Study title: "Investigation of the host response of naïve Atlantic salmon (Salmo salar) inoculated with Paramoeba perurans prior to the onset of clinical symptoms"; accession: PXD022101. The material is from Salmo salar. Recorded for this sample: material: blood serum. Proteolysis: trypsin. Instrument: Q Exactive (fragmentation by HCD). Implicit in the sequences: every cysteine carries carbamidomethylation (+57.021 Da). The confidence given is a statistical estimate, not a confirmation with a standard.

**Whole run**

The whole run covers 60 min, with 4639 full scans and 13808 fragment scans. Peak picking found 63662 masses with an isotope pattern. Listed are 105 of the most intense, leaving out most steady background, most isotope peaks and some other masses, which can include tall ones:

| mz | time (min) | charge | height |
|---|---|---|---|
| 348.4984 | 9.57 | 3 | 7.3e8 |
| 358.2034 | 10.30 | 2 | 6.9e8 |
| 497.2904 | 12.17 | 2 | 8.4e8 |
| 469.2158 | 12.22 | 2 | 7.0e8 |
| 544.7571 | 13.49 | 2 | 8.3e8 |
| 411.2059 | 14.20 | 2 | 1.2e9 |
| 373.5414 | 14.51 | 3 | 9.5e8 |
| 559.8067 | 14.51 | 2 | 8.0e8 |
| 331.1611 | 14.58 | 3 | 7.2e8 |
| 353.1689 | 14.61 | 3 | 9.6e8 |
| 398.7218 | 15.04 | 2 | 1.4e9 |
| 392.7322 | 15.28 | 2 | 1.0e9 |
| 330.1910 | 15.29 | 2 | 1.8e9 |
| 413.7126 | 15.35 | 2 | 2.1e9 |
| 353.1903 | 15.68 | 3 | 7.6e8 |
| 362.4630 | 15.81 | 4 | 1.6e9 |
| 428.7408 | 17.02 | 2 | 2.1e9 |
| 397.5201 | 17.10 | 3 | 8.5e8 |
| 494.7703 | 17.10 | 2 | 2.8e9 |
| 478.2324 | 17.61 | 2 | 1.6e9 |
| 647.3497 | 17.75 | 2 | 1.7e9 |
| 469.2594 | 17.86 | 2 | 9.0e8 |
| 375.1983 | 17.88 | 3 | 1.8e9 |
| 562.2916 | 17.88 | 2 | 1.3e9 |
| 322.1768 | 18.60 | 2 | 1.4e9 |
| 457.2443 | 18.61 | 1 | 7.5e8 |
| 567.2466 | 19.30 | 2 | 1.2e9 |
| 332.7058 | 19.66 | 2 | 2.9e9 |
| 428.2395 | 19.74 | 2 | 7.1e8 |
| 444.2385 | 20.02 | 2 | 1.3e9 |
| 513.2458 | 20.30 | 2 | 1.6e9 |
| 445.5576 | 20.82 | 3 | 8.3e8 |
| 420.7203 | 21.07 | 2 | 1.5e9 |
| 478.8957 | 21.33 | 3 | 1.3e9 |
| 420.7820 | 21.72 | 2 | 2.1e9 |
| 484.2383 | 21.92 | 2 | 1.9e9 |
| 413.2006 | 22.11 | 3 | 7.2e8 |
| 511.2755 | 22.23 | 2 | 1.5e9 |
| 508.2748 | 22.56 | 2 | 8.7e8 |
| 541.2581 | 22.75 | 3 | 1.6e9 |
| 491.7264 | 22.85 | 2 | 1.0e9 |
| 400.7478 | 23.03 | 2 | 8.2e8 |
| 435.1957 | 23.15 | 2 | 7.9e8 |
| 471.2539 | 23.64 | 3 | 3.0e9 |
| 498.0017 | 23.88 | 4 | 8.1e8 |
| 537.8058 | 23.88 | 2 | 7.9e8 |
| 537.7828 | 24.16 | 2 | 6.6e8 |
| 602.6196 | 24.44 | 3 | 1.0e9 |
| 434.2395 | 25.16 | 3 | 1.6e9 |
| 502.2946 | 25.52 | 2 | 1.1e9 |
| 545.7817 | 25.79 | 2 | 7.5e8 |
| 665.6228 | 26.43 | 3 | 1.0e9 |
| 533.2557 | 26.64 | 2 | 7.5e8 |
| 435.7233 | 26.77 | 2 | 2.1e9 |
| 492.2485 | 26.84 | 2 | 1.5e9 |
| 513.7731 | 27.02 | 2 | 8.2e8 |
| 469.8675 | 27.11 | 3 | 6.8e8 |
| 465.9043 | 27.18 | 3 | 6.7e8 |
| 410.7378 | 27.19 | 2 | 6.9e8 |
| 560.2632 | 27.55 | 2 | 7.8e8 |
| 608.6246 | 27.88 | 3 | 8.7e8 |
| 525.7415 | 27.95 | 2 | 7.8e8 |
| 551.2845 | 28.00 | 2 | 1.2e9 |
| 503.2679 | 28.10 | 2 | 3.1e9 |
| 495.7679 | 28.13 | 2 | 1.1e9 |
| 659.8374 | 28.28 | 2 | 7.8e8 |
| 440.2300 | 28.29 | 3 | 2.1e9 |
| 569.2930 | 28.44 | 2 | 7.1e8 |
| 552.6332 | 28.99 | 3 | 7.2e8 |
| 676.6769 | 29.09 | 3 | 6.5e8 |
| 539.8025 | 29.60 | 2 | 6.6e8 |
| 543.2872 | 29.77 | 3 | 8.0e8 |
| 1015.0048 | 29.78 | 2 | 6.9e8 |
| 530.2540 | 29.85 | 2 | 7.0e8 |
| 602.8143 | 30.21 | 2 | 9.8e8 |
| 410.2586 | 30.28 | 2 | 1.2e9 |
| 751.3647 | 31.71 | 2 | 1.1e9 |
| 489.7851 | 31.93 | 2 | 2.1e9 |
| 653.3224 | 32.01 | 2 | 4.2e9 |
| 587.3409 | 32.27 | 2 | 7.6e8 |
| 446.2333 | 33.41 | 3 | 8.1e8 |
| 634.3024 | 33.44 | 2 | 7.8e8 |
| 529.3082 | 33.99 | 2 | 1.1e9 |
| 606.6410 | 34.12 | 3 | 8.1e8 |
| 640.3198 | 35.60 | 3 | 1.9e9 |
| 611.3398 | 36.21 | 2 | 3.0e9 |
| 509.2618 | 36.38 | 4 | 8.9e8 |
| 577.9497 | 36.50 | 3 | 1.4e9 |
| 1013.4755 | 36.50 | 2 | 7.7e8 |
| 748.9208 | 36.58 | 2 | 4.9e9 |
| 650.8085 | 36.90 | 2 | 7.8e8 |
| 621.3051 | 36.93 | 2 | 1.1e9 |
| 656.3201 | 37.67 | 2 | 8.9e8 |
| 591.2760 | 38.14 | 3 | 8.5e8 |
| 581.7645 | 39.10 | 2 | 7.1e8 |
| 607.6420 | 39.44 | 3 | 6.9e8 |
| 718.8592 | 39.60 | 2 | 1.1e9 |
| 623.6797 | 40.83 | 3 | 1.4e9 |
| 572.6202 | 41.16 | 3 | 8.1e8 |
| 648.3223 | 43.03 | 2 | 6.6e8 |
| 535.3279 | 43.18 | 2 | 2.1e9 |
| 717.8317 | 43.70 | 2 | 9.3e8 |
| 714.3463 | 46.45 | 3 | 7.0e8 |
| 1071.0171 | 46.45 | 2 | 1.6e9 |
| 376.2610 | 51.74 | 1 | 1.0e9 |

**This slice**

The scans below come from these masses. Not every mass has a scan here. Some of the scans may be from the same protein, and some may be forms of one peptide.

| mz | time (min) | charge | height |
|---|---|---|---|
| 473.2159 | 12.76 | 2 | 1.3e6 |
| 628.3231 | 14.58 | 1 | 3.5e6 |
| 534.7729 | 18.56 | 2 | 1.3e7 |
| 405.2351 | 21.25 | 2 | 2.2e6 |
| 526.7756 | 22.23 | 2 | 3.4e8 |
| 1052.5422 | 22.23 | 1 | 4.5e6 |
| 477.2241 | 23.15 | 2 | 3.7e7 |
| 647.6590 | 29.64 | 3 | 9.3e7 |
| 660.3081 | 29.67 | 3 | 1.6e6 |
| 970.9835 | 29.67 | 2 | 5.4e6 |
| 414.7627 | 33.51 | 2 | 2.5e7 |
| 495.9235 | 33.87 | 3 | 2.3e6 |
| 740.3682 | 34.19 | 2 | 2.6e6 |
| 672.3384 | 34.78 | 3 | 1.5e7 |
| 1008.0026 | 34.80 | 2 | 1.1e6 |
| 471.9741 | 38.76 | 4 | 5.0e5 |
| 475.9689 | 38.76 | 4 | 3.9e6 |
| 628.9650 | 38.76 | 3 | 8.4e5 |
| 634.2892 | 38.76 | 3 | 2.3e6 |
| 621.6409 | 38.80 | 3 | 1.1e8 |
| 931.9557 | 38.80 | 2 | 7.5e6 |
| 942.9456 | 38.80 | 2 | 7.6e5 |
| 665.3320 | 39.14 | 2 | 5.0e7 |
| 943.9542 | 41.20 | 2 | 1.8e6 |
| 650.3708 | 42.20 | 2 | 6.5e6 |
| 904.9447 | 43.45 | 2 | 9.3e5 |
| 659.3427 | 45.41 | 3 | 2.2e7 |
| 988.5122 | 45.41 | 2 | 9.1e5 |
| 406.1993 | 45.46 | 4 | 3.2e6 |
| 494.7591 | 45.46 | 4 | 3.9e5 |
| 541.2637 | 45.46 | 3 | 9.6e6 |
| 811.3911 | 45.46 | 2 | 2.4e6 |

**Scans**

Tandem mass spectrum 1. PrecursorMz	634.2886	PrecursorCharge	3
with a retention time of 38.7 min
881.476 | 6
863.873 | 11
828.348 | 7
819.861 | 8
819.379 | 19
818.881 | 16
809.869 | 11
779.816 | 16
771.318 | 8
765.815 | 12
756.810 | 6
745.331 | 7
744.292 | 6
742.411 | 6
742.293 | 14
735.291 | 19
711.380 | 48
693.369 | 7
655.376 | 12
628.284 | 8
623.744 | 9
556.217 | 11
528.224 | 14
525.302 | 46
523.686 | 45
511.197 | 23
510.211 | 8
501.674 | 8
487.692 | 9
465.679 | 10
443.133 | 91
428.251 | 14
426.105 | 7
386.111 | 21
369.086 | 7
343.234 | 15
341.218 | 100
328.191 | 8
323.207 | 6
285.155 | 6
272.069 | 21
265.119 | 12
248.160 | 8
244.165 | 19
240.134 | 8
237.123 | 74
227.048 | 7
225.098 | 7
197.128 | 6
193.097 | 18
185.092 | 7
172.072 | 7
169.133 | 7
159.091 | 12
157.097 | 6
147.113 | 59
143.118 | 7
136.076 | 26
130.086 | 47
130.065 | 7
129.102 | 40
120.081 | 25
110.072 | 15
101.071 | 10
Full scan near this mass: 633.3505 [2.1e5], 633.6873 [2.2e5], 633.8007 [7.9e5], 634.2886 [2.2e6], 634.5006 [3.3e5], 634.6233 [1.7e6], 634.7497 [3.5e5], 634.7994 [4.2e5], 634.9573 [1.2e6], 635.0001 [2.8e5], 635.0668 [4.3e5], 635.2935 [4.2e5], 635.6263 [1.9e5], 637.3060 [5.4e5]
Candidate: TYFSHWADLSPGSAPVK and a calcium ion in place of two protons (+37.947 Da), position not fixed by the fragments
How sure: 90%
Lower-ranked matches: none
Source protein: Hemoglobin subunit alpha (hba, P11251) (or a close relative)
Fragment ions: 110.072 = immonium H, 120.081 = immonium F, 129.102 = y1-H2O, 130.086 = y1-NH3, 136.076 = immonium Y, 147.113 = y1, 157.097 = int(SP-CO), 159.091 = immonium W, 169.133 = int(PV-CO), 185.092 = int(SP), 197.128 = int(PV), 225.098 = int(SH), 237.123 = a2, 265.119 = b2, 328.191 = y7(2+), 343.234 = y3, 428.251 = y9(2+), 523.686 = b8(2+), 623.744 = b10(2+), 628.284 = precursor-H2O(3+), 655.376 = y7, 735.291 = b13-H2O(2+), 742.411 = y8, 744.292 = b13(2+), 745.331 = y14(2+), 779.816 = b14(2+), 809.869 = y15-H2O(2+), 818.881 = y15(2+), 819.379 = y15(2+) M+1, 828.348 = b15(2+)

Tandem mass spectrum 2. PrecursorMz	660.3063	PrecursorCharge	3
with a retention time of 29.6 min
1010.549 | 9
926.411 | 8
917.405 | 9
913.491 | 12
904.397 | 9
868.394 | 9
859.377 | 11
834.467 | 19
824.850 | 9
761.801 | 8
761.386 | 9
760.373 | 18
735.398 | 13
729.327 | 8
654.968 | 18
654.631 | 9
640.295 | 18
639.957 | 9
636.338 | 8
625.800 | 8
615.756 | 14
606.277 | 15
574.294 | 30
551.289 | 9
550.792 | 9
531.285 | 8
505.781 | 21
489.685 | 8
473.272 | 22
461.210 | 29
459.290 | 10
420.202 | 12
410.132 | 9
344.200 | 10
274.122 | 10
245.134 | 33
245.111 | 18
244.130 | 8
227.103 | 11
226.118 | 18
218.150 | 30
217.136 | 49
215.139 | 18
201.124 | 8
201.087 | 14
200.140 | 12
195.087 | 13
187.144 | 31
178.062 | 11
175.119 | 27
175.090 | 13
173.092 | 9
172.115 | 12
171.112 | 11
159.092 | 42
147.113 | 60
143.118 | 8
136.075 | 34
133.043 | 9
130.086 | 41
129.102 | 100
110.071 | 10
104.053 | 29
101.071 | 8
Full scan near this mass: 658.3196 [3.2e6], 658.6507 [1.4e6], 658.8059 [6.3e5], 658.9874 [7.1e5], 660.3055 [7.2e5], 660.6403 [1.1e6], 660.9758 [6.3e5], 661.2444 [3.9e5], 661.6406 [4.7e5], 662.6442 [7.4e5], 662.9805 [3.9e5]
Candidate: unidentified

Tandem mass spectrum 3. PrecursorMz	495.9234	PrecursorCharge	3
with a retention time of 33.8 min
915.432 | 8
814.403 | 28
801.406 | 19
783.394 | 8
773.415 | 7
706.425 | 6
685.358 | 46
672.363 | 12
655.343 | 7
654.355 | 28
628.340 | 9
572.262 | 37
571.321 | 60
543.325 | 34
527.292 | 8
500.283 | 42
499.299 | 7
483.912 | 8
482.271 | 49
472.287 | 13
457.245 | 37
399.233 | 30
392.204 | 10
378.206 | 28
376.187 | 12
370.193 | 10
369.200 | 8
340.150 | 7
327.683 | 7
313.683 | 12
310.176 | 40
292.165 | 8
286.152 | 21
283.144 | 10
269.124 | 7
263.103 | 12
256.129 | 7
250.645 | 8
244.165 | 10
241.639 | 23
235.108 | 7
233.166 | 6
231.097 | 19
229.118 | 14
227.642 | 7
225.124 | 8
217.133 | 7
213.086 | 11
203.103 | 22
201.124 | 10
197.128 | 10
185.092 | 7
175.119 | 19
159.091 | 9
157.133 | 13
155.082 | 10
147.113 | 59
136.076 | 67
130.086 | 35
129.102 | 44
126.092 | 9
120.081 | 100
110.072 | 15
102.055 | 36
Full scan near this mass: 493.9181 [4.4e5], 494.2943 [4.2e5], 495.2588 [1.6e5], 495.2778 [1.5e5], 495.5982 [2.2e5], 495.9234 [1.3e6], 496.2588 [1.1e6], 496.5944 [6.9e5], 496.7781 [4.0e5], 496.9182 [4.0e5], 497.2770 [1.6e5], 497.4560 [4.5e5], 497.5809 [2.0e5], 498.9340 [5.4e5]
Candidate: RELTATELDFYK
How sure: 99%
Lower-ranked matches: none
Source protein: Uncharacterized protein LOC106573538 (LOC106573538, A0A1S3MLN9)
Fragment ions: 102.055 = immonium E, 120.081 = immonium F, 129.102 = y1-H2O, 130.086 = y1-NH3, 136.076 = immonium Y, 147.113 = y1, 201.124 = int(LD-CO), 203.103 = int(TE-CO), 213.086 = int(TE-H2O), 229.118 = int(LD), 231.097 = int(TE), 235.108 = int(DF-CO), 241.639 = b4-H2O(2+), 250.645 = b4(2+), 263.103 = int(DF), 269.124 = b2-NH3, 286.152 = b2, 292.165 = y2-H2O, 310.176 = y2, 327.683 = b6-H2O(2+), 376.187 = int(LDF), 392.204 = b7-H2O(2+), 399.233 = b3, 457.245 = y3, 472.287 = a4, 482.271 = b4-H2O, 500.283 = b4, 543.325 = a5, 571.321 = b5, 572.262 = y4, 654.355 = b6-H2O, 655.343 = b6-NH3, 672.363 = b6, 685.358 = y5, 773.415 = a7, 783.394 = b7-H2O, 801.406 = b7, 814.403 = y6, 915.432 = y7

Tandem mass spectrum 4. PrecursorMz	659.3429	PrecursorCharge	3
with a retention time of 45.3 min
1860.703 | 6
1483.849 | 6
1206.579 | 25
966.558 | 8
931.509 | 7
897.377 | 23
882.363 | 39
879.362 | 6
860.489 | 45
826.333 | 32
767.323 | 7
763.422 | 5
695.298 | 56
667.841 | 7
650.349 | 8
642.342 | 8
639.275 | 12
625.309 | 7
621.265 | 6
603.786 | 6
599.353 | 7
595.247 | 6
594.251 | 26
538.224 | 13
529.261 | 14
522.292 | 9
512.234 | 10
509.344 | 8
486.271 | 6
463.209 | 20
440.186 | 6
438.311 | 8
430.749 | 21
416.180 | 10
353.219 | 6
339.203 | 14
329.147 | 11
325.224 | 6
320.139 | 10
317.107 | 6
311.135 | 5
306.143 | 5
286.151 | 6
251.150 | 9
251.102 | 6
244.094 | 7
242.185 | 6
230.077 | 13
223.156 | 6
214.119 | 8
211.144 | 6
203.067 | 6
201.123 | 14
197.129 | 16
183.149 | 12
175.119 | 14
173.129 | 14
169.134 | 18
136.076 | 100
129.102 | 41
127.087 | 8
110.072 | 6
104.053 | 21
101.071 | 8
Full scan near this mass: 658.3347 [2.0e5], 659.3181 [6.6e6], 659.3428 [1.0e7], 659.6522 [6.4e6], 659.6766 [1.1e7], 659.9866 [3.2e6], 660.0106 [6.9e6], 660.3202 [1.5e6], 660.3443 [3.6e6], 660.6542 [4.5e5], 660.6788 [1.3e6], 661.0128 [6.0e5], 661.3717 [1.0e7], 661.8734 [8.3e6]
Candidate: LSDNVLKPVIAMTMCQR
How sure: 99%
Lower-ranked matches: none
Source protein: Pentraxin family member (CRP, B5X672)
Fragment ions: 101.071 = immonium Q, 104.053 = immonium M, 173.129 = a2, 175.119 = y1, 201.123 = b2, 286.151 = y2-NH3, 317.107 = int(SDN), 325.224 = int(KPV), 329.147 = int(DNV), 416.180 = int(SDNV), 440.186 = y7-H2O(2+), 463.209 = y3, 512.234 = b5-NH3, 529.261 = b5, 594.251 = y4, 603.786 = y10(2+), 625.309 = b6-NH3, 642.342 = b6, 667.841 = y11(2+), 695.298 = y5, 826.333 = y6, 879.362 = y7-H2O, 897.377 = y7, 966.558 = b9, 1206.579 = y10
Further peaks fit a co-eluting peptide: HLGDDTQDYAPLQFLDK, 3+, precursor 659.32. Ions: 251.150 = b2, 522.292 = y4, 538.224 = b5, 639.275 = b6, 650.349 = y5, 860.489 = y7, 882.363 = b8

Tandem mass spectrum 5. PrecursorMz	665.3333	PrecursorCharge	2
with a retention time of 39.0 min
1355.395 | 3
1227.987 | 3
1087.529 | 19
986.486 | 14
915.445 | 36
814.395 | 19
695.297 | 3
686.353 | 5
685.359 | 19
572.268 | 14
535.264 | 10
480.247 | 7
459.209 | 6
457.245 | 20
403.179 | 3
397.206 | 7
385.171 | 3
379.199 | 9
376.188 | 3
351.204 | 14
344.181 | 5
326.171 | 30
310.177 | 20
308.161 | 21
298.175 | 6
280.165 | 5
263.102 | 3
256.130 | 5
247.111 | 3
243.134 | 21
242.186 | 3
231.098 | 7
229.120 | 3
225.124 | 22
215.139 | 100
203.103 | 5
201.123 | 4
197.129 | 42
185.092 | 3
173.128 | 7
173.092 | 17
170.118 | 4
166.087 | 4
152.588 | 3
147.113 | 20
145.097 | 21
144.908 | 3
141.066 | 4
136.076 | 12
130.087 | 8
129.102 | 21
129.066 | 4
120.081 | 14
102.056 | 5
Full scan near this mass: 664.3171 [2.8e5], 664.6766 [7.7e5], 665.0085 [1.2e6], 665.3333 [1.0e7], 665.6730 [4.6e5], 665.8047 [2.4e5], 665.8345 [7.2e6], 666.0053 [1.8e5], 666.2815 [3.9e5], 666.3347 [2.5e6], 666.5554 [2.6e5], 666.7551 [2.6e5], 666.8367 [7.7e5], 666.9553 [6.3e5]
Compared with scan 3, this peptide measures about 156.10 Da lighter. The peaks in common include scan 3's y1, y2, y3, y4, y5, y6 and y7. Moved by the same mass: scan 3's b3 to 243.134 (b2 here), b4 to 344.181 (b3 here).
Candidate: ELTATELDFYK
How sure: 99%
Lower-ranked matches: none
Source protein: Uncharacterized protein LOC106573538 (LOC106573538, A0A1S3MLN9)
Fragment ions: 102.056 = a1, 120.081 = immonium F, 129.102 = y1-H2O, 130.087 = y1-NH3, 136.076 = immonium Y, 145.097 = int(TA-CO), 147.113 = y1, 173.092 = int(TA), 201.123 = int(LD-CO), 203.103 = int(TE-CO), 215.139 = a2, 225.124 = b2-H2O, 229.120 = int(LD), 231.098 = int(TE), 243.134 = b2, 263.102 = int(DF), 310.177 = y2, 326.171 = b3-H2O, 344.181 = b3, 376.188 = int(LDF), 397.206 = b4-H2O, 457.245 = y3, 459.209 = int(TELD), 535.264 = y9-H2O(2+), 572.268 = y4, 685.359 = y5, 814.395 = y6, 915.445 = y7, 986.486 = y8, 1087.529 = y9

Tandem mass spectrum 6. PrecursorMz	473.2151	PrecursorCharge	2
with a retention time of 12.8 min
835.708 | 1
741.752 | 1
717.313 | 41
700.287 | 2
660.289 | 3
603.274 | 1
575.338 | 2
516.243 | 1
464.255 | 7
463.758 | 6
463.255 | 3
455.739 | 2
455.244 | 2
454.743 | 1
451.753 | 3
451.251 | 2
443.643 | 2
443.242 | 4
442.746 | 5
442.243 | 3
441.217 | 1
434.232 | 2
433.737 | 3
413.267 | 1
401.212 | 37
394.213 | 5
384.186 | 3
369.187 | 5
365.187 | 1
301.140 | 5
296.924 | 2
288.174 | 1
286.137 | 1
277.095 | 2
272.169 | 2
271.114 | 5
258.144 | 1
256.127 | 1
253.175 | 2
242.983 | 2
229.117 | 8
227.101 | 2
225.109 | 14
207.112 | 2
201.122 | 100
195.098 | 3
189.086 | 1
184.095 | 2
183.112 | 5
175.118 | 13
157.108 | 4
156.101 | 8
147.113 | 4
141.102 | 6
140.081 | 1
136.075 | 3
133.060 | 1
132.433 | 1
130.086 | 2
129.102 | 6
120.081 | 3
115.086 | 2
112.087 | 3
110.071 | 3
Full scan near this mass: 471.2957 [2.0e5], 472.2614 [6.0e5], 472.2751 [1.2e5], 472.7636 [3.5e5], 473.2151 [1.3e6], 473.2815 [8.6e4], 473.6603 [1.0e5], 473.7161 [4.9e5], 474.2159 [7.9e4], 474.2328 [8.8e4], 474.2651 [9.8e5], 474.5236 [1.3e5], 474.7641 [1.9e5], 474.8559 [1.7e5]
Candidate: DIGGSDPER
How sure: 99%
Lower-ranked matches: none
Source protein: Aminopeptidase W07G4.4 (LOC106580446, A0A1S3NP26)
Fragment ions: 112.087 = immonium R-NH3, 157.108 = y1-H2O, 175.118 = y1, 201.122 = a2, 227.101 = int(PE), 229.117 = b2, 258.144 = a3, 286.137 = b3, 384.186 = y3-NH3, 401.212 = y3, 516.243 = y4, 603.274 = y5, 660.289 = y6, 700.287 = y7-NH3, 717.313 = y7

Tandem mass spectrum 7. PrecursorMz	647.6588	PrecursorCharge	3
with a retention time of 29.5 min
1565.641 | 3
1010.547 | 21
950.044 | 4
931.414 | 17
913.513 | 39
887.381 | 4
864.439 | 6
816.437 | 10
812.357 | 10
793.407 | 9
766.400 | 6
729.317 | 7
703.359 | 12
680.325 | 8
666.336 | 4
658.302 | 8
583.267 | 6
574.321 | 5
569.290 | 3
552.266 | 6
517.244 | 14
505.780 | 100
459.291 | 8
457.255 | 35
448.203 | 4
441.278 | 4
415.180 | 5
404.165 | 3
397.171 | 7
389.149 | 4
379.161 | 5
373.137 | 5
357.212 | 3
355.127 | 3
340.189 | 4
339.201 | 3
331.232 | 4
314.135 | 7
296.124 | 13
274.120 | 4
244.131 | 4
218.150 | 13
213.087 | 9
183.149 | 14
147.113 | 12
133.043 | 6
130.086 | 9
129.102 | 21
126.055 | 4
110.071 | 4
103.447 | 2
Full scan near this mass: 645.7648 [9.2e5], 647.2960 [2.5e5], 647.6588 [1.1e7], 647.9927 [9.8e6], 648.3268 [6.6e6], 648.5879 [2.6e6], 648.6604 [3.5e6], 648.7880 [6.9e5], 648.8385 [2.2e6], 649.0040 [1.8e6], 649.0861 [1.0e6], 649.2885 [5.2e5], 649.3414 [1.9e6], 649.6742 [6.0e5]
Candidate: KDLCPDTTPPIEDQIAK
How sure: 99%
Lower-ranked matches: none
Source protein: Uncharacterized protein LOC106573538 (LOC106573538, A0A1S3MLN9)
Fragment ions: 129.102 = y1-H2O, 130.086 = y1-NH3, 133.043 = immonium C(cam), 147.113 = y1, 213.087 = int(PD), 218.150 = y2, 244.131 = b2, 274.120 = int(LC), 296.124 = int(PDT-H2O), 314.135 = int(PDT), 331.232 = y3, 339.201 = b3-H2O, 340.189 = b3-NH3, 357.212 = b3, 373.137 = int(EDQ), 389.149 = int(DLC), 415.180 = int(PDTT), 441.278 = y4-H2O, 457.255 = y8(2+), 459.291 = y4, 505.780 = y9(2+), 517.244 = b4, 552.266 = int(PPIED), 574.321 = y5, 583.267 = int(PIEDQ), 680.325 = int(PPIEDQ), 703.359 = y6, 729.317 = b6, 812.357 = b7-H2O, 816.437 = y7, 913.513 = y8, 931.414 = b8, 1010.547 = y9

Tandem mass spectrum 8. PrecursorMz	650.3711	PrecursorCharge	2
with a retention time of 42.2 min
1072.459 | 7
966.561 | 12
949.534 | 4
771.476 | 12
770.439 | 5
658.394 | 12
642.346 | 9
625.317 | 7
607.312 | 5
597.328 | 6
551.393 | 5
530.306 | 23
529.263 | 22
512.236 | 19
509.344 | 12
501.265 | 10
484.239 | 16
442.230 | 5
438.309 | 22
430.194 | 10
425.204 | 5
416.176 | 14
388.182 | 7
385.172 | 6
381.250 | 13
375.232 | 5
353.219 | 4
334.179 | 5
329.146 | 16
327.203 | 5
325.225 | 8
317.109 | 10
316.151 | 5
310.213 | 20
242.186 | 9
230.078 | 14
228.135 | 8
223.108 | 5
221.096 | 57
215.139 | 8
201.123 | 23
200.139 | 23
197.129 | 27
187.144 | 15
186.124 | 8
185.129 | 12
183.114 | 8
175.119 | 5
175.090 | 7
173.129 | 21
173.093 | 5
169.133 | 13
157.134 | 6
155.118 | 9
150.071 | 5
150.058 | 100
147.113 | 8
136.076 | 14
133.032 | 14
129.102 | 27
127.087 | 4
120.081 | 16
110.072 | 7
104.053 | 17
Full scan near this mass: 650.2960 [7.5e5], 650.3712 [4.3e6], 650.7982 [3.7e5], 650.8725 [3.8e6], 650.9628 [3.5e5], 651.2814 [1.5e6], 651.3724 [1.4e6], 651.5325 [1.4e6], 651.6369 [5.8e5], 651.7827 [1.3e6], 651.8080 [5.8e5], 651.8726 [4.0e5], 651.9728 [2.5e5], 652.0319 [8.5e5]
Against scan 4, this peptide measures about 676.28 Da lighter. The peaks in common include that scan's b2, b5, b6 and b9. Moved by the same mass: scan 4's y6 to 150.058 (y1 here), y7 to 221.096 (y2 here), y10 to 530.306 (y5 here).
Candidate: LSDNVLKPVIAM
How sure: 99%
Lower-ranked matches: none
Source protein: Pentraxin family member (CRP, B5X672)
Fragment ions: 104.053 = immonium M, 150.058 = y1, 157.134 = int(IA-CO), 169.133 = int(PV-CO), 173.129 = a2, 183.114 = b2-H2O, 185.129 = int(IA), 197.129 = int(PV), 201.123 = b2, 221.096 = y2, 230.078 = int(DN), 242.186 = int(LK), 310.213 = int(PVI), 316.151 = b3, 317.109 = int(SDN), 325.225 = int(KPV), 327.203 = int(NVL), 329.146 = int(DNV), 334.179 = y3, 381.250 = int(PVIA), 416.176 = int(SDNV), 430.194 = b4, 438.309 = int(VLKP), 442.230 = int(DNVL), 501.265 = a5, 512.236 = b5-NH3, 529.263 = b5, 530.306 = y5, 625.317 = b6-NH3, 642.346 = b6, 658.394 = y6, 770.439 = b7, 771.476 = y7, 949.534 = b9-NH3, 966.561 = b9

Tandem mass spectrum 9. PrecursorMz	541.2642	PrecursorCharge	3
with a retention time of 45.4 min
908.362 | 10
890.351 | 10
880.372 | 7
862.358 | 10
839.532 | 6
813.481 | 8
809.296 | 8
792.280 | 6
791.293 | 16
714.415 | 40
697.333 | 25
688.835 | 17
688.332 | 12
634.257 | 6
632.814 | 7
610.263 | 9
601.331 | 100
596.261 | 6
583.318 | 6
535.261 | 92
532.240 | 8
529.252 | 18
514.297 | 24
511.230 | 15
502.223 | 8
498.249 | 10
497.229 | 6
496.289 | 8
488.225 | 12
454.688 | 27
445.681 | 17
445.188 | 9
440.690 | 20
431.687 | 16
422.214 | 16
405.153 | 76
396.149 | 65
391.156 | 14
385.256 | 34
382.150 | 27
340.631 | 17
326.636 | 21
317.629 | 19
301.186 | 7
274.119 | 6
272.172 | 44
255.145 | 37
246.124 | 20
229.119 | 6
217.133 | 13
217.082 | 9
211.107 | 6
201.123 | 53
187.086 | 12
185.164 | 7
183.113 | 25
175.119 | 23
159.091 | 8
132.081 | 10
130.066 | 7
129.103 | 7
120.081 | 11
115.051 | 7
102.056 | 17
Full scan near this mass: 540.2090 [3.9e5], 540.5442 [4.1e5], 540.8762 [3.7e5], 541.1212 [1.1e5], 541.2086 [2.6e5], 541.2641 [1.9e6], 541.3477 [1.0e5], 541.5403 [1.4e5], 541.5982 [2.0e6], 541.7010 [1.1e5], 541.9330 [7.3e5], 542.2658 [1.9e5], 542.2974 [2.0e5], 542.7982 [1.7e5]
Candidate: EVENAVEVISEIPR with a potassium ion in place of a proton (+37.956 Da) (unlocalised)
How sure: 90%
Lower-ranked matches: none
Source protein: Uncharacterized protein LOC106573538 (LOC106573538, A0A1S3MLN9)
Fragment ions: 102.056 = a1, 175.119 = y1, 201.123 = a2, 211.107 = b2-H2O, 217.082 = int(SE), 229.119 = b2, 255.145 = y2-NH3, 272.172 = y2, 385.256 = y3, 496.289 = y4-H2O, 498.249 = y13(3+), 514.297 = y4, 535.261 = precursor-H2O(3+), 583.318 = y5-H2O, 601.331 = y5, 688.332 = y12-H2O(2+), 688.835 = y12-NH3(2+), 697.333 = y12(2+), 714.415 = y6, 791.293 = b7-H2O, 792.280 = b7-NH3, 809.296 = b7, 813.481 = y7, 890.351 = b8-H2O, 908.362 = b8

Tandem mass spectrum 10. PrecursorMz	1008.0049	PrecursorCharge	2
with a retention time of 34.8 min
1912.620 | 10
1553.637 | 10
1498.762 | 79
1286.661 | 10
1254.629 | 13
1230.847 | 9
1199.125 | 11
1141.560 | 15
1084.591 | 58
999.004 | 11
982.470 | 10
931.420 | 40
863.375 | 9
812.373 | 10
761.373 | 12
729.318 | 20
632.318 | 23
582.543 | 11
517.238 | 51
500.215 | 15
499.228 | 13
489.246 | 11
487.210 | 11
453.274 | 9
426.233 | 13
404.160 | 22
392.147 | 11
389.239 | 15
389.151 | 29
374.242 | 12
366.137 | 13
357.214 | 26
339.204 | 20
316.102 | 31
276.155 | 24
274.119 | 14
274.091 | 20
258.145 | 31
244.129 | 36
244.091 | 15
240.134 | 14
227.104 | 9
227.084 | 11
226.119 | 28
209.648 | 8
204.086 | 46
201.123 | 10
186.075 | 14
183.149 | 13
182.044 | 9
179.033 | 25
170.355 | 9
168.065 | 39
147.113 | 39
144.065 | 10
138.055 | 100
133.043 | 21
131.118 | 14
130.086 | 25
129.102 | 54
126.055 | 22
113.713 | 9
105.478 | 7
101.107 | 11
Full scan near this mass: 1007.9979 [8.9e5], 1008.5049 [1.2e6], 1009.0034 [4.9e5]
Candidate: KDLCPDTTPLLEDQIEK
How sure: 99%
Lower-ranked matches: none
Source protein: a variant or close relative of Uncharacterized protein LOC106573538 (LOC106573538, A0A1S3MLN9)
Fragment ions: 101.107 = a1, 129.102 = y1-H2O, 130.086 = y1-NH3, 133.043 = immonium C(cam), 147.113 = y1, 226.119 = b2-H2O, 227.104 = b2-NH3, 244.091 = int(DQ), 244.129 = b2, 258.145 = y2-H2O, 276.155 = y2, 339.204 = b3-H2O, 357.214 = b3, 389.151 = int(DLC), 389.239 = y3, 489.246 = a4, 499.228 = b4-H2O, 500.215 = b4-NH3, 517.238 = b4, 632.318 = y5, 729.318 = b6, 761.373 = y6, 812.373 = b7-H2O, 931.420 = b8, 999.004 = precursor-H2O(2+), 1084.591 = y9, 1141.560 = b10, 1254.629 = b11, 1286.661 = y11, 1498.762 = y13

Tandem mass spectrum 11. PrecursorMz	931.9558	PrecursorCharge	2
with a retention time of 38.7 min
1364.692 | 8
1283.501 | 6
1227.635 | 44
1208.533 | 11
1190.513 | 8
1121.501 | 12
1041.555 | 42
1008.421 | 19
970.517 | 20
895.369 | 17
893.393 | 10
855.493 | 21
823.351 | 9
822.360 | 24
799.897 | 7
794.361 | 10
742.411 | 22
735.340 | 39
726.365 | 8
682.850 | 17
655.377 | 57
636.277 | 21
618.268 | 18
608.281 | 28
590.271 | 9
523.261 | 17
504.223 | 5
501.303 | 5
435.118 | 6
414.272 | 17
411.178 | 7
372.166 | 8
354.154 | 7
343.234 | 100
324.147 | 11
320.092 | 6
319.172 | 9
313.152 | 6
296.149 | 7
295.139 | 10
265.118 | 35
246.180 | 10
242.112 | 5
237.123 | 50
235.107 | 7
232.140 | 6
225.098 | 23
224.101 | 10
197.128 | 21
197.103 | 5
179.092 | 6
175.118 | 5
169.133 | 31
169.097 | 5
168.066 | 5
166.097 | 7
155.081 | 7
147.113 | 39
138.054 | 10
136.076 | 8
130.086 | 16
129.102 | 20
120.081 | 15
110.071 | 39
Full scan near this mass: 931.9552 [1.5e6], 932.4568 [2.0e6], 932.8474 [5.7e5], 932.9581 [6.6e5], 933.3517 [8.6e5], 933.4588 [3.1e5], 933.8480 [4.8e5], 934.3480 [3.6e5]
Relative to scan 1, this peptide measures about 37.95 Da lighter. The peaks in common include that scan's b2, y1, y3, y7 and y8. Moved by the same mass, divided by the ion's charge: scan 1's y14(2+) to 726.365, y15(2+) to 799.897.
Candidate: TYFSHWADLSPGSAPVK
How sure: 99%
Lower-ranked matches: none
Source protein: Hemoglobin subunit alpha (hba, P11251) (or a close relative)
Fragment ions: 110.071 = immonium H, 120.081 = immonium F, 129.102 = y1-H2O, 130.086 = y1-NH3, 136.076 = immonium Y, 147.113 = y1, 155.081 = int(PG), 169.097 = int(AP), 169.133 = int(PV-CO), 197.103 = int(SH-CO), 197.128 = int(PV), 224.101 = int(SPG-H2O), 225.098 = int(SH), 235.107 = int(FS), 237.123 = a2, 242.112 = int(SPG), 246.180 = y2, 265.118 = b2, 296.149 = int(HW-CO), 313.152 = int(PGSA), 324.147 = int(HW), 343.234 = y3, 354.154 = int(FSH-H2O), 372.166 = int(FSH), 411.178 = int(SHW), 414.272 = y4, 501.303 = y5, 608.281 = a5, 618.268 = b5-H2O, 636.277 = b5, 655.377 = y7, 682.850 = y13(2+), 726.365 = y14(2+), 742.411 = y8, 794.361 = a6, 799.897 = y15(2+), 822.360 = b6, 855.493 = y9, 893.393 = b7, 970.517 = y10, 1008.421 = b8, 1041.555 = y11, 1121.501 = b9, 1190.513 = b10-H2O, 1208.533 = b10, 1227.635 = y12, 1364.692 = y13

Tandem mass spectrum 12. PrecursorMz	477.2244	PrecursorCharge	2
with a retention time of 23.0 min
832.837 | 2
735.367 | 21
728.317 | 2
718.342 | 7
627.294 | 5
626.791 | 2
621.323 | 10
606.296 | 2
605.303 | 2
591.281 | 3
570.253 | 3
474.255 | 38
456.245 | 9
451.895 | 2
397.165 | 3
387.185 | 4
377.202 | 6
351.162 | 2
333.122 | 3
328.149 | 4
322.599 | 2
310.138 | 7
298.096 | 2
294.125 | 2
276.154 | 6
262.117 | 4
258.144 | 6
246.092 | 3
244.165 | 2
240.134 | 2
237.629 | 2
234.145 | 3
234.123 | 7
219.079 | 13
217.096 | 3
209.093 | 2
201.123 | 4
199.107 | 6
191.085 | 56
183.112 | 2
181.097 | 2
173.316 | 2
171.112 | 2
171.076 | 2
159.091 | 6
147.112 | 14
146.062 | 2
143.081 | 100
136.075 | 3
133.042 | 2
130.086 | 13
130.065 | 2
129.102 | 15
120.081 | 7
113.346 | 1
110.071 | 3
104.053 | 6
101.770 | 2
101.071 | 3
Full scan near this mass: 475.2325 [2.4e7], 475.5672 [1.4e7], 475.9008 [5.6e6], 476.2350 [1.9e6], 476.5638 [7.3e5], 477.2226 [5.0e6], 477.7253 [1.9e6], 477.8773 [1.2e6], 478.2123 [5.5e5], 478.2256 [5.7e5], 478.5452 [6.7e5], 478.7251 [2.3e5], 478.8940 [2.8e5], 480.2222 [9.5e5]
Candidate: AM[Oxidation]NMTLEK
How sure: 60%
Lower-ranked matches: none
Source protein: N-acyl-aliphatic-L-amino acid amidohydrolase (acy1, A0A1S3L8A7), if the peptide is right
Fragment ions: 104.053 = immonium M, 129.102 = y1-H2O, 130.086 = y1-NH3, 147.112 = y1, 191.085 = a2, 219.079 = b2, 258.144 = y2-H2O, 276.154 = y2, 333.122 = b3, 621.323 = y5, 718.342 = y6-NH3, 735.367 = y6

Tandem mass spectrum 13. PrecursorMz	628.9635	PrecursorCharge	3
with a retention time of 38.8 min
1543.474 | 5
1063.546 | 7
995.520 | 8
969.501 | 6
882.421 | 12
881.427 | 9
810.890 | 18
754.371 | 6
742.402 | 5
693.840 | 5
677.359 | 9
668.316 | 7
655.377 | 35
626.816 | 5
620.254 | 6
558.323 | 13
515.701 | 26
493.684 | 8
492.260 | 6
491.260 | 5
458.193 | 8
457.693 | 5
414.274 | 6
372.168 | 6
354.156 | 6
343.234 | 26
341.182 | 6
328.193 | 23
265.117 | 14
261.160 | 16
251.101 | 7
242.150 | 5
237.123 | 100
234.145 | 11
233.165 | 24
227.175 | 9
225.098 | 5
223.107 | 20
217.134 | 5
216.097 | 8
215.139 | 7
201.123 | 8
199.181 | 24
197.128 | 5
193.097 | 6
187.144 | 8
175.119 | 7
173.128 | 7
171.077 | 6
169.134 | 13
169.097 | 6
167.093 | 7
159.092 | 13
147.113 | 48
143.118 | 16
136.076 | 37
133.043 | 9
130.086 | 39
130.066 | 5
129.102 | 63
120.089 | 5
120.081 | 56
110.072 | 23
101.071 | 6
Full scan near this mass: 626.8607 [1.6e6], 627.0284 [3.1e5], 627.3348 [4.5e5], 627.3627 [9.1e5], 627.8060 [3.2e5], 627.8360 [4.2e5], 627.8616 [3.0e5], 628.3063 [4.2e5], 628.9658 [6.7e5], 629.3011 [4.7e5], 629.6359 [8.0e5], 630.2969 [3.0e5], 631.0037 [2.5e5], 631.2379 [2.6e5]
Against scan 11, this peptide measures about 21.97 Da heavier. Recurring here: scan 11's b2, y1, y3, y4, y7 and y8. Shifted by that mass, divided by the ion's charge: that scan's y11 to 1063.546, y13(2+) to 693.840, y15(2+) to 810.890.
Candidate: TYFSHWADLSPGSAPVK, carrying a sodium ion in place of a proton (+21.982 Da) at an undetermined site
How sure: 90%
Lower-ranked matches: none
Source protein: Hemoglobin subunit alpha (hba, P11251) (or a close relative)
Fragment ions: 110.072 = immonium H, 120.081 = immonium F, 129.102 = y1-H2O, 130.086 = y1-NH3, 136.076 = immonium Y, 147.113 = y1, 159.092 = immonium W, 169.097 = int(AP), 169.134 = int(PV-CO), 173.128 = int(LS-CO), 197.128 = int(PV), 201.123 = int(LS), 216.097 = int(GSA), 225.098 = int(SH), 237.123 = a2, 242.150 = y5-H2O(2+), 251.101 = int(D[Cation:Na]L), 265.117 = b2, 328.193 = y7(2+), 343.234 = y3, 354.156 = int(FSH-H2O), 372.168 = int(FSH), 414.274 = y4, 515.701 = b8(2+), 558.323 = y6, 655.377 = y7, 693.840 = y13(2+), 742.402 = y8, 810.890 = y15(2+), 1063.546 = y11

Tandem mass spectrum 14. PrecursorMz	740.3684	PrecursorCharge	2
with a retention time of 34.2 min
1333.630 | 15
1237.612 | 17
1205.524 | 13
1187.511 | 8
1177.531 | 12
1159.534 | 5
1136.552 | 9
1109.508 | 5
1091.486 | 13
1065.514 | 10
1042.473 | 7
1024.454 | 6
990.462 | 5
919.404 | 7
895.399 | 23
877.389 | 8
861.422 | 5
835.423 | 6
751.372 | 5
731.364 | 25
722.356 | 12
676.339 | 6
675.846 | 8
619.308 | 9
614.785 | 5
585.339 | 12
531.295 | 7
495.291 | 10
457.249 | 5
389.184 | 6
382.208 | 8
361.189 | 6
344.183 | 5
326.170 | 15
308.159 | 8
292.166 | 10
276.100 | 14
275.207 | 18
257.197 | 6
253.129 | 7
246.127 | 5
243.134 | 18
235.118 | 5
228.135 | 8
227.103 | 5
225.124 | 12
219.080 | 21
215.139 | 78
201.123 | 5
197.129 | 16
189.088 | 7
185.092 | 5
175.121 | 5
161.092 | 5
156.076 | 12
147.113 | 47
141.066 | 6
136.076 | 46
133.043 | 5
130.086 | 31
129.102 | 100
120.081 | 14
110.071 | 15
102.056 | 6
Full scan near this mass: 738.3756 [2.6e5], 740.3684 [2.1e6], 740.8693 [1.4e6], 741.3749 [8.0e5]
Against scan 5, the neutral mass is about 150.07 Da heavier. Recurring here: that scan's b2, b3 and y1. Moved by the same mass: that scan's y5 to 835.423 (y6 here), y7 to 1065.514 (y8 here), y8 to 1136.552 (y9 here), y9 to 1237.612 (y10 here).
Candidate: ELTATELDFYKK + a sodium ion in place of a proton (+21.982 Da) (site open)
How sure: 90%
Lower-ranked matches: none
Source protein: Uncharacterized protein LOC106573538 (LOC106573538, A0A1S3MLN9)
Fragment ions: 102.056 = a1, 120.081 = immonium F, 129.102 = y1-H2O, 130.086 = y1-NH3, 136.076 = immonium Y, 147.113 = y1, 215.139 = a2, 225.124 = b2-H2O, 243.134 = b2, 257.197 = y2-H2O, 275.207 = y2, 292.166 = int(YK), 326.170 = b3-H2O, 344.183 = b3, 585.339 = y4, 619.308 = y10(2+), 675.846 = y11(2+), 722.356 = y5, 731.364 = precursor-H2O(2+), 835.423 = y6, 877.389 = b8-H2O, 895.399 = b8, 1024.454 = b9-H2O, 1042.473 = b9, 1065.514 = y8, 1136.552 = y9, 1177.531 = a10, 1187.511 = b10-H2O, 1205.524 = b10, 1237.612 = y10, 1333.630 = b11

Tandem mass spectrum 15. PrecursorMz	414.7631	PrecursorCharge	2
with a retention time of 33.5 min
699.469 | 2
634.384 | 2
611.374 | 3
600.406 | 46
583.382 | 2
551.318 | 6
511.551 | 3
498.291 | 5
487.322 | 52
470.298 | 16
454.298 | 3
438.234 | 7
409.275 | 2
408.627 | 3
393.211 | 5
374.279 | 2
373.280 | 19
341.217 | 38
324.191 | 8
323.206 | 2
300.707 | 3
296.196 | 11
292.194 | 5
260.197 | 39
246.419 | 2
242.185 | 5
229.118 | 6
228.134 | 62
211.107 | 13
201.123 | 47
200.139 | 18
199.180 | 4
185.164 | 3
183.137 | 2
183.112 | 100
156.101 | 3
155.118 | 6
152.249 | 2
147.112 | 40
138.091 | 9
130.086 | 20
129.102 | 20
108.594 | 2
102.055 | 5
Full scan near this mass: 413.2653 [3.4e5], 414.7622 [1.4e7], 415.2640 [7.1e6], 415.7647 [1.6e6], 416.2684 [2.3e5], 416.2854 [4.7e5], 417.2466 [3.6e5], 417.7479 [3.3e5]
Candidate: EVLNILK
How sure: 35%
Lower-ranked matches: EVLNLLK (prob. 30%); EVINLIK (prob. 30%)
The sequence fits with Ile and with Leu.
Source protein: RING-type E3 ubiquitin transferase (LOC106572043, A0A1S3MDF8)
Fragment ions for the first candidate: 102.055 = a1, 129.102 = y1-H2O, 130.086 = y1-NH3, 147.112 = y1, 200.139 = int(LN-CO), 201.123 = a2, 211.107 = b2-H2O, 228.134 = int(LN), 229.118 = b2, 242.185 = y2-H2O, 260.197 = y2, 292.194 = y5-NH3(2+), 300.707 = y5(2+), 324.191 = b3-H2O, 341.217 = int(LNI), 373.280 = y3, 438.234 = b4-H2O, 454.298 = int(LNIL), 470.298 = y4-NH3, 487.322 = y4, 551.318 = b5-H2O, 583.382 = y5-NH3, 600.406 = y5, 699.469 = y6

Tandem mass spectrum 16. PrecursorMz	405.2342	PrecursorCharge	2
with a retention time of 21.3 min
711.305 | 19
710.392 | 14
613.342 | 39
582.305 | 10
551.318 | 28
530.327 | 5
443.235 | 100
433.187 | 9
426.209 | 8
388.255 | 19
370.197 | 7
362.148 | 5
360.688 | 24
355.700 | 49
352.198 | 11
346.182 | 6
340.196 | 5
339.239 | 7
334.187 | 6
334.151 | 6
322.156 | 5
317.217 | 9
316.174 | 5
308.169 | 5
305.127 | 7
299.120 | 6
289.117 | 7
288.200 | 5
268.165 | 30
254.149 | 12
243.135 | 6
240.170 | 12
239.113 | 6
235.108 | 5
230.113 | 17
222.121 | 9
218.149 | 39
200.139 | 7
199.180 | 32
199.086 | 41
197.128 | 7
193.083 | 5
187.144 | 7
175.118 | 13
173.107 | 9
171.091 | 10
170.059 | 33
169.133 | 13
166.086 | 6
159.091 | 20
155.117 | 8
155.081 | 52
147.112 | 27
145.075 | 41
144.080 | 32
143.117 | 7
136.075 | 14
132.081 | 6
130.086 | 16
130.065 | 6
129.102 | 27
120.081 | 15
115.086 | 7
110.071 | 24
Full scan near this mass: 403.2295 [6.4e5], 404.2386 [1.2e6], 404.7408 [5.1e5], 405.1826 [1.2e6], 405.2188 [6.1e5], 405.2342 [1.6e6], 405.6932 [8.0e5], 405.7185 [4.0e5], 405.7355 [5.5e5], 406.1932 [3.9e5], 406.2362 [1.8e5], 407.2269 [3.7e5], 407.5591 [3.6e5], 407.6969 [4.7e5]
Candidate: VPGLPGNR
How sure: 99%
Lower-ranked matches: none
Source protein: Aminopeptidase W07G4.4 (LOC106580446, A0A1S3NP26)
Fragment ions: 169.133 = a2, 175.118 = y1, 197.128 = b2, 222.121 = y4(2+), 254.149 = b3, 268.165 = int(PGL), 346.182 = y3, 355.700 = y7(2+), 426.209 = y4-NH3, 443.235 = y4, 613.342 = y6, 710.392 = y7

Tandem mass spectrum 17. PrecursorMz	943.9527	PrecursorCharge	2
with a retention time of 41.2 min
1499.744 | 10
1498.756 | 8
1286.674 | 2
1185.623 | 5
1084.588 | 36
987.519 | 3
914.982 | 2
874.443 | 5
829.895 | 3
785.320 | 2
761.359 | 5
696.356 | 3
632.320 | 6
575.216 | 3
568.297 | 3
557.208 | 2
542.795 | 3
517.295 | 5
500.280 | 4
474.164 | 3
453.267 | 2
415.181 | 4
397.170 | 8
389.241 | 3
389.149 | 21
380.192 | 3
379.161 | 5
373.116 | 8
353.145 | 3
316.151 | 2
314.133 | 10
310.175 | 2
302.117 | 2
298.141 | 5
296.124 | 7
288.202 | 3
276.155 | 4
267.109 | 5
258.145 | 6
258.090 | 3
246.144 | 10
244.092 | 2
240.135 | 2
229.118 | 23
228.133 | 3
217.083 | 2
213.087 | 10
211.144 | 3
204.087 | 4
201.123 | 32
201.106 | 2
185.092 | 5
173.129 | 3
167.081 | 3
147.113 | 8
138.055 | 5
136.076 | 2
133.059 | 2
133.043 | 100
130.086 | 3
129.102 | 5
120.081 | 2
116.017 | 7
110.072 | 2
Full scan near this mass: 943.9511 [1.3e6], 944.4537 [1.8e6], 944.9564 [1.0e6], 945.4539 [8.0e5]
Relative to scan 10, this peptide measures about 128.10 Da lighter. Recurring here: that scan's y1, y2, y3, y5, y6, y9, y11 and y13.
Candidate: DLCPDTTPLLEDQIEK
How sure: 99%
Lower-ranked matches: none
Source protein: a variant or close relative of Uncharacterized protein LOC106573538 (LOC106573538, A0A1S3MLN9)
Fragment ions: 129.102 = y1-H2O, 130.086 = y1-NH3, 133.043 = immonium C(cam), 147.113 = y1, 185.092 = int(PD-CO), 201.123 = a2, 211.144 = int(PL), 213.087 = int(PD), 229.118 = b2, 244.092 = int(DQ), 258.090 = int(CP), 258.145 = y2-H2O, 276.155 = y2, 296.124 = int(PDT-H2O), 314.133 = int(PDT), 373.116 = int(CPD), 389.149 = b3, 389.241 = y3, 415.181 = int(PDTT), 453.267 = int(PLLE), 474.164 = int(CPDT), 500.280 = y4-NH3, 517.295 = y4, 542.795 = y9(2+), 568.297 = int(PLLED), 632.320 = y5, 696.356 = int(PLLEDQ), 761.359 = y6, 785.320 = b7-H2O, 829.895 = y14(2+), 874.443 = y7, 987.519 = y8, 1084.588 = y9, 1185.623 = y10, 1286.674 = y11, 1498.756 = y13

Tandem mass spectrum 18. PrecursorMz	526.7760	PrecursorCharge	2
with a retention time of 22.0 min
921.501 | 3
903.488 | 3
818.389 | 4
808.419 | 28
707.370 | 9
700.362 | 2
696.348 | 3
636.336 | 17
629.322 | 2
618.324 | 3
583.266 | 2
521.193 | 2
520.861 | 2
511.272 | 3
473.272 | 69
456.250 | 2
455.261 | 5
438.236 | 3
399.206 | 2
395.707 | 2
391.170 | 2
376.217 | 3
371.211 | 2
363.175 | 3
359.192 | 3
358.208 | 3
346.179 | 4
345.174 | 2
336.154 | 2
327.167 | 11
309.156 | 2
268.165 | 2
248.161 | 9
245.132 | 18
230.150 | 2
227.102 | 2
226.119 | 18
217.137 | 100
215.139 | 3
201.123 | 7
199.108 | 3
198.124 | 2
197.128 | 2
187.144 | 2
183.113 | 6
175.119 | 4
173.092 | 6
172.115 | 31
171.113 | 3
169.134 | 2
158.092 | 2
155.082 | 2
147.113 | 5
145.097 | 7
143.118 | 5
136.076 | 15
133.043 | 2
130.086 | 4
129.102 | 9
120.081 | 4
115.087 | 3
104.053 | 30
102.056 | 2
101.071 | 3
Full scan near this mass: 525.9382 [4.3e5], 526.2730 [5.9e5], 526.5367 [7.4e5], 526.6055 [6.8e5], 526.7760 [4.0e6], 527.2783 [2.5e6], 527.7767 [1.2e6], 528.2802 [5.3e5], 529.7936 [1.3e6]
Candidate: MLTAYPQTK
How sure: 99%
Lower-ranked matches: none
Source protein: Hemoglobin subunit alpha (hba, P11251) (or a close relative)
Fragment ions: 101.071 = immonium Q, 104.053 = immonium M, 129.102 = y1-H2O, 130.086 = y1-NH3, 136.076 = immonium Y, 145.097 = int(TA-CO), 147.113 = y1, 155.082 = int(TA-H2O), 173.092 = int(TA), 187.144 = int(LT-CO), 197.128 = int(LT-H2O), 198.124 = int(PQ-CO), 215.139 = int(LT), 217.137 = a2, 226.119 = int(PQ), 230.150 = y2-H2O, 245.132 = b2, 248.161 = y2, 309.156 = int(PQT-H2O), 327.167 = int(PQT), 336.154 = int(TAY), 346.179 = b3, 358.208 = y3-H2O, 359.192 = y3-NH3, 376.217 = y3, 395.707 = y7-H2O(2+), 399.206 = b4-H2O, 455.261 = y4-H2O, 456.250 = y4-NH3, 473.272 = y4, 618.324 = y5-H2O, 636.336 = y5, 707.370 = y6, 808.419 = y7, 903.488 = y8-H2O, 921.501 = y8

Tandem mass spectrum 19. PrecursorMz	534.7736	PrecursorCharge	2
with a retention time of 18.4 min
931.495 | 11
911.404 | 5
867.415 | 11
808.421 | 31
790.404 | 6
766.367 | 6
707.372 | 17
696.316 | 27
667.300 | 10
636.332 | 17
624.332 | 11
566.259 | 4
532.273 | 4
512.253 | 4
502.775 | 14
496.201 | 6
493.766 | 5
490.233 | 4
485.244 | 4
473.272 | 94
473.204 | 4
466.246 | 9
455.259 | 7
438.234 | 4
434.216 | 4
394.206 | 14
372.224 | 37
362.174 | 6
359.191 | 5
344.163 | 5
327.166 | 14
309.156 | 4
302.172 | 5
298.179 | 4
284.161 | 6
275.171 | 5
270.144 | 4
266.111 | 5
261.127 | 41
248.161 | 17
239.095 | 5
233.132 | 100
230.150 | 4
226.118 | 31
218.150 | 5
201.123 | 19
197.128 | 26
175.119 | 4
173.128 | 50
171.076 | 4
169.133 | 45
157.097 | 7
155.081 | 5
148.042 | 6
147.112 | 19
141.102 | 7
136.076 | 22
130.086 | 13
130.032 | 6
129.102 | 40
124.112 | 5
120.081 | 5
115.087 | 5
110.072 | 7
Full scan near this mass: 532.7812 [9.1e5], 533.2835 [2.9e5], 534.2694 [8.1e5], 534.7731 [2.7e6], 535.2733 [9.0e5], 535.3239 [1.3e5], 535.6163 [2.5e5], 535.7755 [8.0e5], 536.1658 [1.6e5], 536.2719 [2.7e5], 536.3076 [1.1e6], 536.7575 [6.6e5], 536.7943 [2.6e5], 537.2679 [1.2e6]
Against scan 18, this peptide measures about 16.00 Da heavier. The peaks in common include that scan's y1, y2, y4, y5, y6 and y7. Shifted by that mass: scan 18's b2 to 261.127, b3 to 362.174.
Candidate: M[Oxidation]LTAYPQTK
How sure: 99%
Lower-ranked matches: none
Source protein: Hemoglobin subunit alpha (hba, P11251) (or a close relative)
Fragment ions: 129.102 = y1-H2O, 130.086 = y1-NH3, 136.076 = immonium Y, 147.112 = y1, 197.128 = b2-CH4SO, 226.118 = int(PQ), 230.150 = y2-H2O, 233.132 = a2, 248.161 = y2, 261.127 = b2, 298.179 = b3-CH4SO, 309.156 = int(PQT-H2O), 327.166 = int(PQT), 344.163 = b3-H2O, 359.191 = y3-NH3, 362.174 = b3, 455.259 = y4-H2O, 473.272 = y4, 490.233 = int(YPQT), 502.775 = precursor-CH4SO(2+), 532.273 = b5-CH4SO, 636.332 = y5, 707.372 = y6, 790.404 = y7-H2O, 808.421 = y7

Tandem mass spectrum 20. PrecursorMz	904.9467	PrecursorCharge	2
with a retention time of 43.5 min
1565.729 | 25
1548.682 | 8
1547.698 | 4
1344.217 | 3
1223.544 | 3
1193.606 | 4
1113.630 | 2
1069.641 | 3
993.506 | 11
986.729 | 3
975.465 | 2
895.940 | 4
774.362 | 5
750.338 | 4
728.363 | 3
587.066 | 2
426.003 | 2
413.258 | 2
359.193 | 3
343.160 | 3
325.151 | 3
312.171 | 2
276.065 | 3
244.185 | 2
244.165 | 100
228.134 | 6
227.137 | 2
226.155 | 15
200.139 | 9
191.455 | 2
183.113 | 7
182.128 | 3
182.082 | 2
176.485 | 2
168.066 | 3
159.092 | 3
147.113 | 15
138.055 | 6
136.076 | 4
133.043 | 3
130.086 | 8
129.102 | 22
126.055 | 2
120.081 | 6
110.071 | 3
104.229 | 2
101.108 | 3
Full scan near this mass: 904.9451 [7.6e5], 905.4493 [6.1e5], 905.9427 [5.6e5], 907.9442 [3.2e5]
Candidate: QVDCLSLPPATFVDPK and a sodium ion in place of a proton (+21.982 Da), position not fixed by the fragments
How sure: 40%
Lower-ranked matches: none
Source protein: Uncharacterized protein LOC106573538 (LOC106573538, A0A1S3MLN9), if the peptide is right
Fragment ions: 101.108 = immonium K, 120.081 = immonium F, 129.102 = y1-H2O, 130.086 = y1-NH3, 133.043 = immonium C(cam), 147.113 = y1, 200.139 = a2, 226.155 = y2-H2O, 227.137 = y2-NH3, 228.134 = b2, 244.165 = y2, 276.065 = int(DC), 325.151 = b3-H2O, 343.160 = b3, 728.363 = y6, 895.940 = precursor-H2O(2+), 993.506 = y9, 1193.606 = y11, 1547.698 = b14-H2O, 1548.682 = b14-NH3, 1565.729 = b14

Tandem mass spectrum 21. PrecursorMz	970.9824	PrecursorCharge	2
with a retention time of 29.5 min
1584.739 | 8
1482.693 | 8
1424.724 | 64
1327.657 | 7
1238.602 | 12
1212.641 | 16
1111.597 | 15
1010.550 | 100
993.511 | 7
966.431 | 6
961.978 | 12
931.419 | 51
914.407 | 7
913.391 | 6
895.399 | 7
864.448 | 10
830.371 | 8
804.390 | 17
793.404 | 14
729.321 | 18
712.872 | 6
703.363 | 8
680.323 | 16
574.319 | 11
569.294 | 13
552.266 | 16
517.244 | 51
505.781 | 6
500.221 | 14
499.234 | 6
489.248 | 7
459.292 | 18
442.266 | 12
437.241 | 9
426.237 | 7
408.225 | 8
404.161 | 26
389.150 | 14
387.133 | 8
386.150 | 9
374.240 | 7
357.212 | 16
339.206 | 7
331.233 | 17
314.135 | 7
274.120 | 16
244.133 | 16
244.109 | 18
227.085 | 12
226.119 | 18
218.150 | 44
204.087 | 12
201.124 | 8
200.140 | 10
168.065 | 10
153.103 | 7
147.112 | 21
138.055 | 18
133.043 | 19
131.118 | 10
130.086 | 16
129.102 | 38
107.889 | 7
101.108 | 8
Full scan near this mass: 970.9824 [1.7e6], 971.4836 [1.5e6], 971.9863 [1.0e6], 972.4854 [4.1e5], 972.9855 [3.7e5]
The same neutral mass as scan 7, at another charge and at about the same time. Shared peaks include that scan's y1, y2, y3, y4, y5, y6, y9 and y9(2+).
Candidate: KDLCPDTTPPIEDQIAK
How sure: 99%
Lower-ranked matches: none
Source protein: Uncharacterized protein LOC106573538 (LOC106573538, A0A1S3MLN9)
Fragment ions: 101.108 = a1, 129.102 = y1-H2O, 130.086 = y1-NH3, 133.043 = immonium C(cam), 147.112 = y1, 200.140 = y2-H2O, 201.124 = y2-NH3, 218.150 = y2, 226.119 = b2-H2O, 244.133 = b2, 274.120 = int(LC), 314.135 = int(PDT), 331.233 = y3, 339.206 = b3-H2O, 357.212 = b3, 389.150 = int(DLC), 437.241 = int(PPIE), 442.266 = y4-NH3, 459.292 = y4, 489.248 = a4, 499.234 = b4-H2O, 500.221 = b4-NH3, 505.781 = y9(2+), 517.244 = b4, 552.266 = int(PPIED), 574.319 = y5, 680.323 = int(PPIEDQ), 703.363 = y6, 712.872 = y13(2+), 729.321 = b6, 830.371 = b7, 931.419 = b8, 961.978 = precursor-H2O(2+), 993.511 = y9-NH3, 1010.550 = y9, 1111.597 = y10, 1212.641 = y11, 1238.602 = b11, 1327.657 = y12, 1424.724 = y13, 1482.693 = b13, 1584.739 = y14

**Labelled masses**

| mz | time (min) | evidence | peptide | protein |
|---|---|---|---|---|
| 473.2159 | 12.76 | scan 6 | DIGGSDPER | Aminopeptidase W07G4.4 (A0A1S3NP26) |
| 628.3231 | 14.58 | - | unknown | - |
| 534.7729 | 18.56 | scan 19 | M[Oxidation]LTAYPQTK | hba (or a close relative) |
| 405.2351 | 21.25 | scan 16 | VPGLPGNR | Aminopeptidase W07G4.4 (A0A1S3NP26) |
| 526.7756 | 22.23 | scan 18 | MLTAYPQTK | hba (or a close relative) |
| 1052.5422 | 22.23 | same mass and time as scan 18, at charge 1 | MLTAYPQTK | hba (or a close relative) |
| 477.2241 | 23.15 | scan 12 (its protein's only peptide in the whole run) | AM[Oxidation]NMTLEK (uncertain) | acy1, if the peptide is right (rests on one peptide) |
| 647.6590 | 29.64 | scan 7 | KDLCPDTTPPIEDQIAK | Uncharacterized protein LOC106573538 (A0A1S3MLN9) |
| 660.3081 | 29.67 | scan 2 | unknown | - |
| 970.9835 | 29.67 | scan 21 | KDLCPDTTPPIEDQIAK | Uncharacterized protein LOC106573538 (A0A1S3MLN9) |
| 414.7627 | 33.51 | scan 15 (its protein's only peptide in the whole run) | EVLNILK (I or L uncertain) | RING-type E3 ubiquitin transferase (A0A1S3MDF8) (rests on one peptide) |
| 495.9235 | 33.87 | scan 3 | RELTATELDFYK | Uncharacterized protein LOC106573538 (A0A1S3MLN9) |
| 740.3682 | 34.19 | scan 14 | ELTATELDFYKK, carrying a sodium ion in place of a proton (+21.982 Da) at an undetermined site | Uncharacterized protein LOC106573538 (A0A1S3MLN9) |
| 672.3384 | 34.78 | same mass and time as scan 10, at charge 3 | KDLCPDTTPLLEDQIEK | a variant or close relative of Uncharacterized protein LOC106573538 (A0A1S3MLN9) |
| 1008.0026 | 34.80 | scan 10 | KDLCPDTTPLLEDQIEK | a variant or close relative of Uncharacterized protein LOC106573538 (A0A1S3MLN9) |
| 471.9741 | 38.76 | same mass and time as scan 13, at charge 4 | TYFSHWADLSPGSAPVK and a sodium ion in place of a proton (+21.982 Da), position not fixed by the fragments | hba (or a close relative) |
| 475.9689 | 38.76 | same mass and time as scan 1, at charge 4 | TYFSHWADLSPGSAPVK with a calcium ion in place of two protons (+37.947 Da) (unlocalised) | hba (or a close relative) |
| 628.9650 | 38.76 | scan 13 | TYFSHWADLSPGSAPVK plus a sodium ion in place of a proton (+21.982 Da), site not determined | hba (or a close relative) |
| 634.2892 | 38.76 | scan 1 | TYFSHWADLSPGSAPVK plus a calcium ion in place of two protons (+37.947 Da), site not determined | hba (or a close relative) |
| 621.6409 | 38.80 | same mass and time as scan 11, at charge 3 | TYFSHWADLSPGSAPVK | hba (or a close relative) |
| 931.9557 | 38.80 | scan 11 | TYFSHWADLSPGSAPVK | hba (or a close relative) |
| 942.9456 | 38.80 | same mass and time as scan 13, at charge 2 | TYFSHWADLSPGSAPVK with a sodium ion in place of a proton (+21.982 Da) (unlocalised) | hba (or a close relative) |
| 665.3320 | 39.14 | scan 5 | ELTATELDFYK | Uncharacterized protein LOC106573538 (A0A1S3MLN9) |
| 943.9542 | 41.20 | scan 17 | DLCPDTTPLLEDQIEK | a variant or close relative of Uncharacterized protein LOC106573538 (A0A1S3MLN9) |
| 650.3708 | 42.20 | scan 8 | LSDNVLKPVIAM | CRP |
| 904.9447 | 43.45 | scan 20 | QVDCLSLPPATFVDPK with a sodium ion in place of a proton (+21.982 Da); the site is not settled (only a guess) | Uncharacterized protein LOC106573538 (A0A1S3MLN9), if the peptide is right |
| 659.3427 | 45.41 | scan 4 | LSDNVLKPVIAMTMCQR | CRP |
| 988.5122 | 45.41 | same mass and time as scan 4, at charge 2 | LSDNVLKPVIAMTMCQR | CRP |
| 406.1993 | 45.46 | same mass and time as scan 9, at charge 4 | EVENAVEVISEIPR + a potassium ion in place of a proton (+37.956 Da) (site open) | Uncharacterized protein LOC106573538 (A0A1S3MLN9) |
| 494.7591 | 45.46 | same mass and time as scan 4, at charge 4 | LSDNVLKPVIAMTMCQR | CRP |
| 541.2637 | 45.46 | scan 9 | EVENAVEVISEIPR with a potassium ion in place of a proton (+37.956 Da); the site is not settled | Uncharacterized protein LOC106573538 (A0A1S3MLN9) |
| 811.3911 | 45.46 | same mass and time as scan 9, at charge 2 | EVENAVEVISEIPR with a potassium ion in place of a proton (+37.956 Da); the site is not settled | Uncharacterized protein LOC106573538 (A0A1S3MLN9) |

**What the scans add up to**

- Scans 1, 11, 13, 18 and 19: 2 peptides of Hemoglobin subunit alpha (hba, P11251). These scans cover residues 33-58 of its 143 residues.
- Scans 3, 5, 7, 9, 10, 14, 17 and 21: 7 peptides of Uncharacterized protein LOC106573538 (LOC106573538, A0A1S3MLN9) or of its close relatives. Scan 20 may belong here too.
- Scans 4 and 8: 2 peptides of Pentraxin family member (CRP, B5X672). These scans cover residues 46-62 of its 231 residues.
- Scans 6 and 16: 2 peptides of Aminopeptidase W07G4.4 (LOC106580446, A0A1S3NP26). These scans cover residues 62-69 and 182-190 of its 516 residues.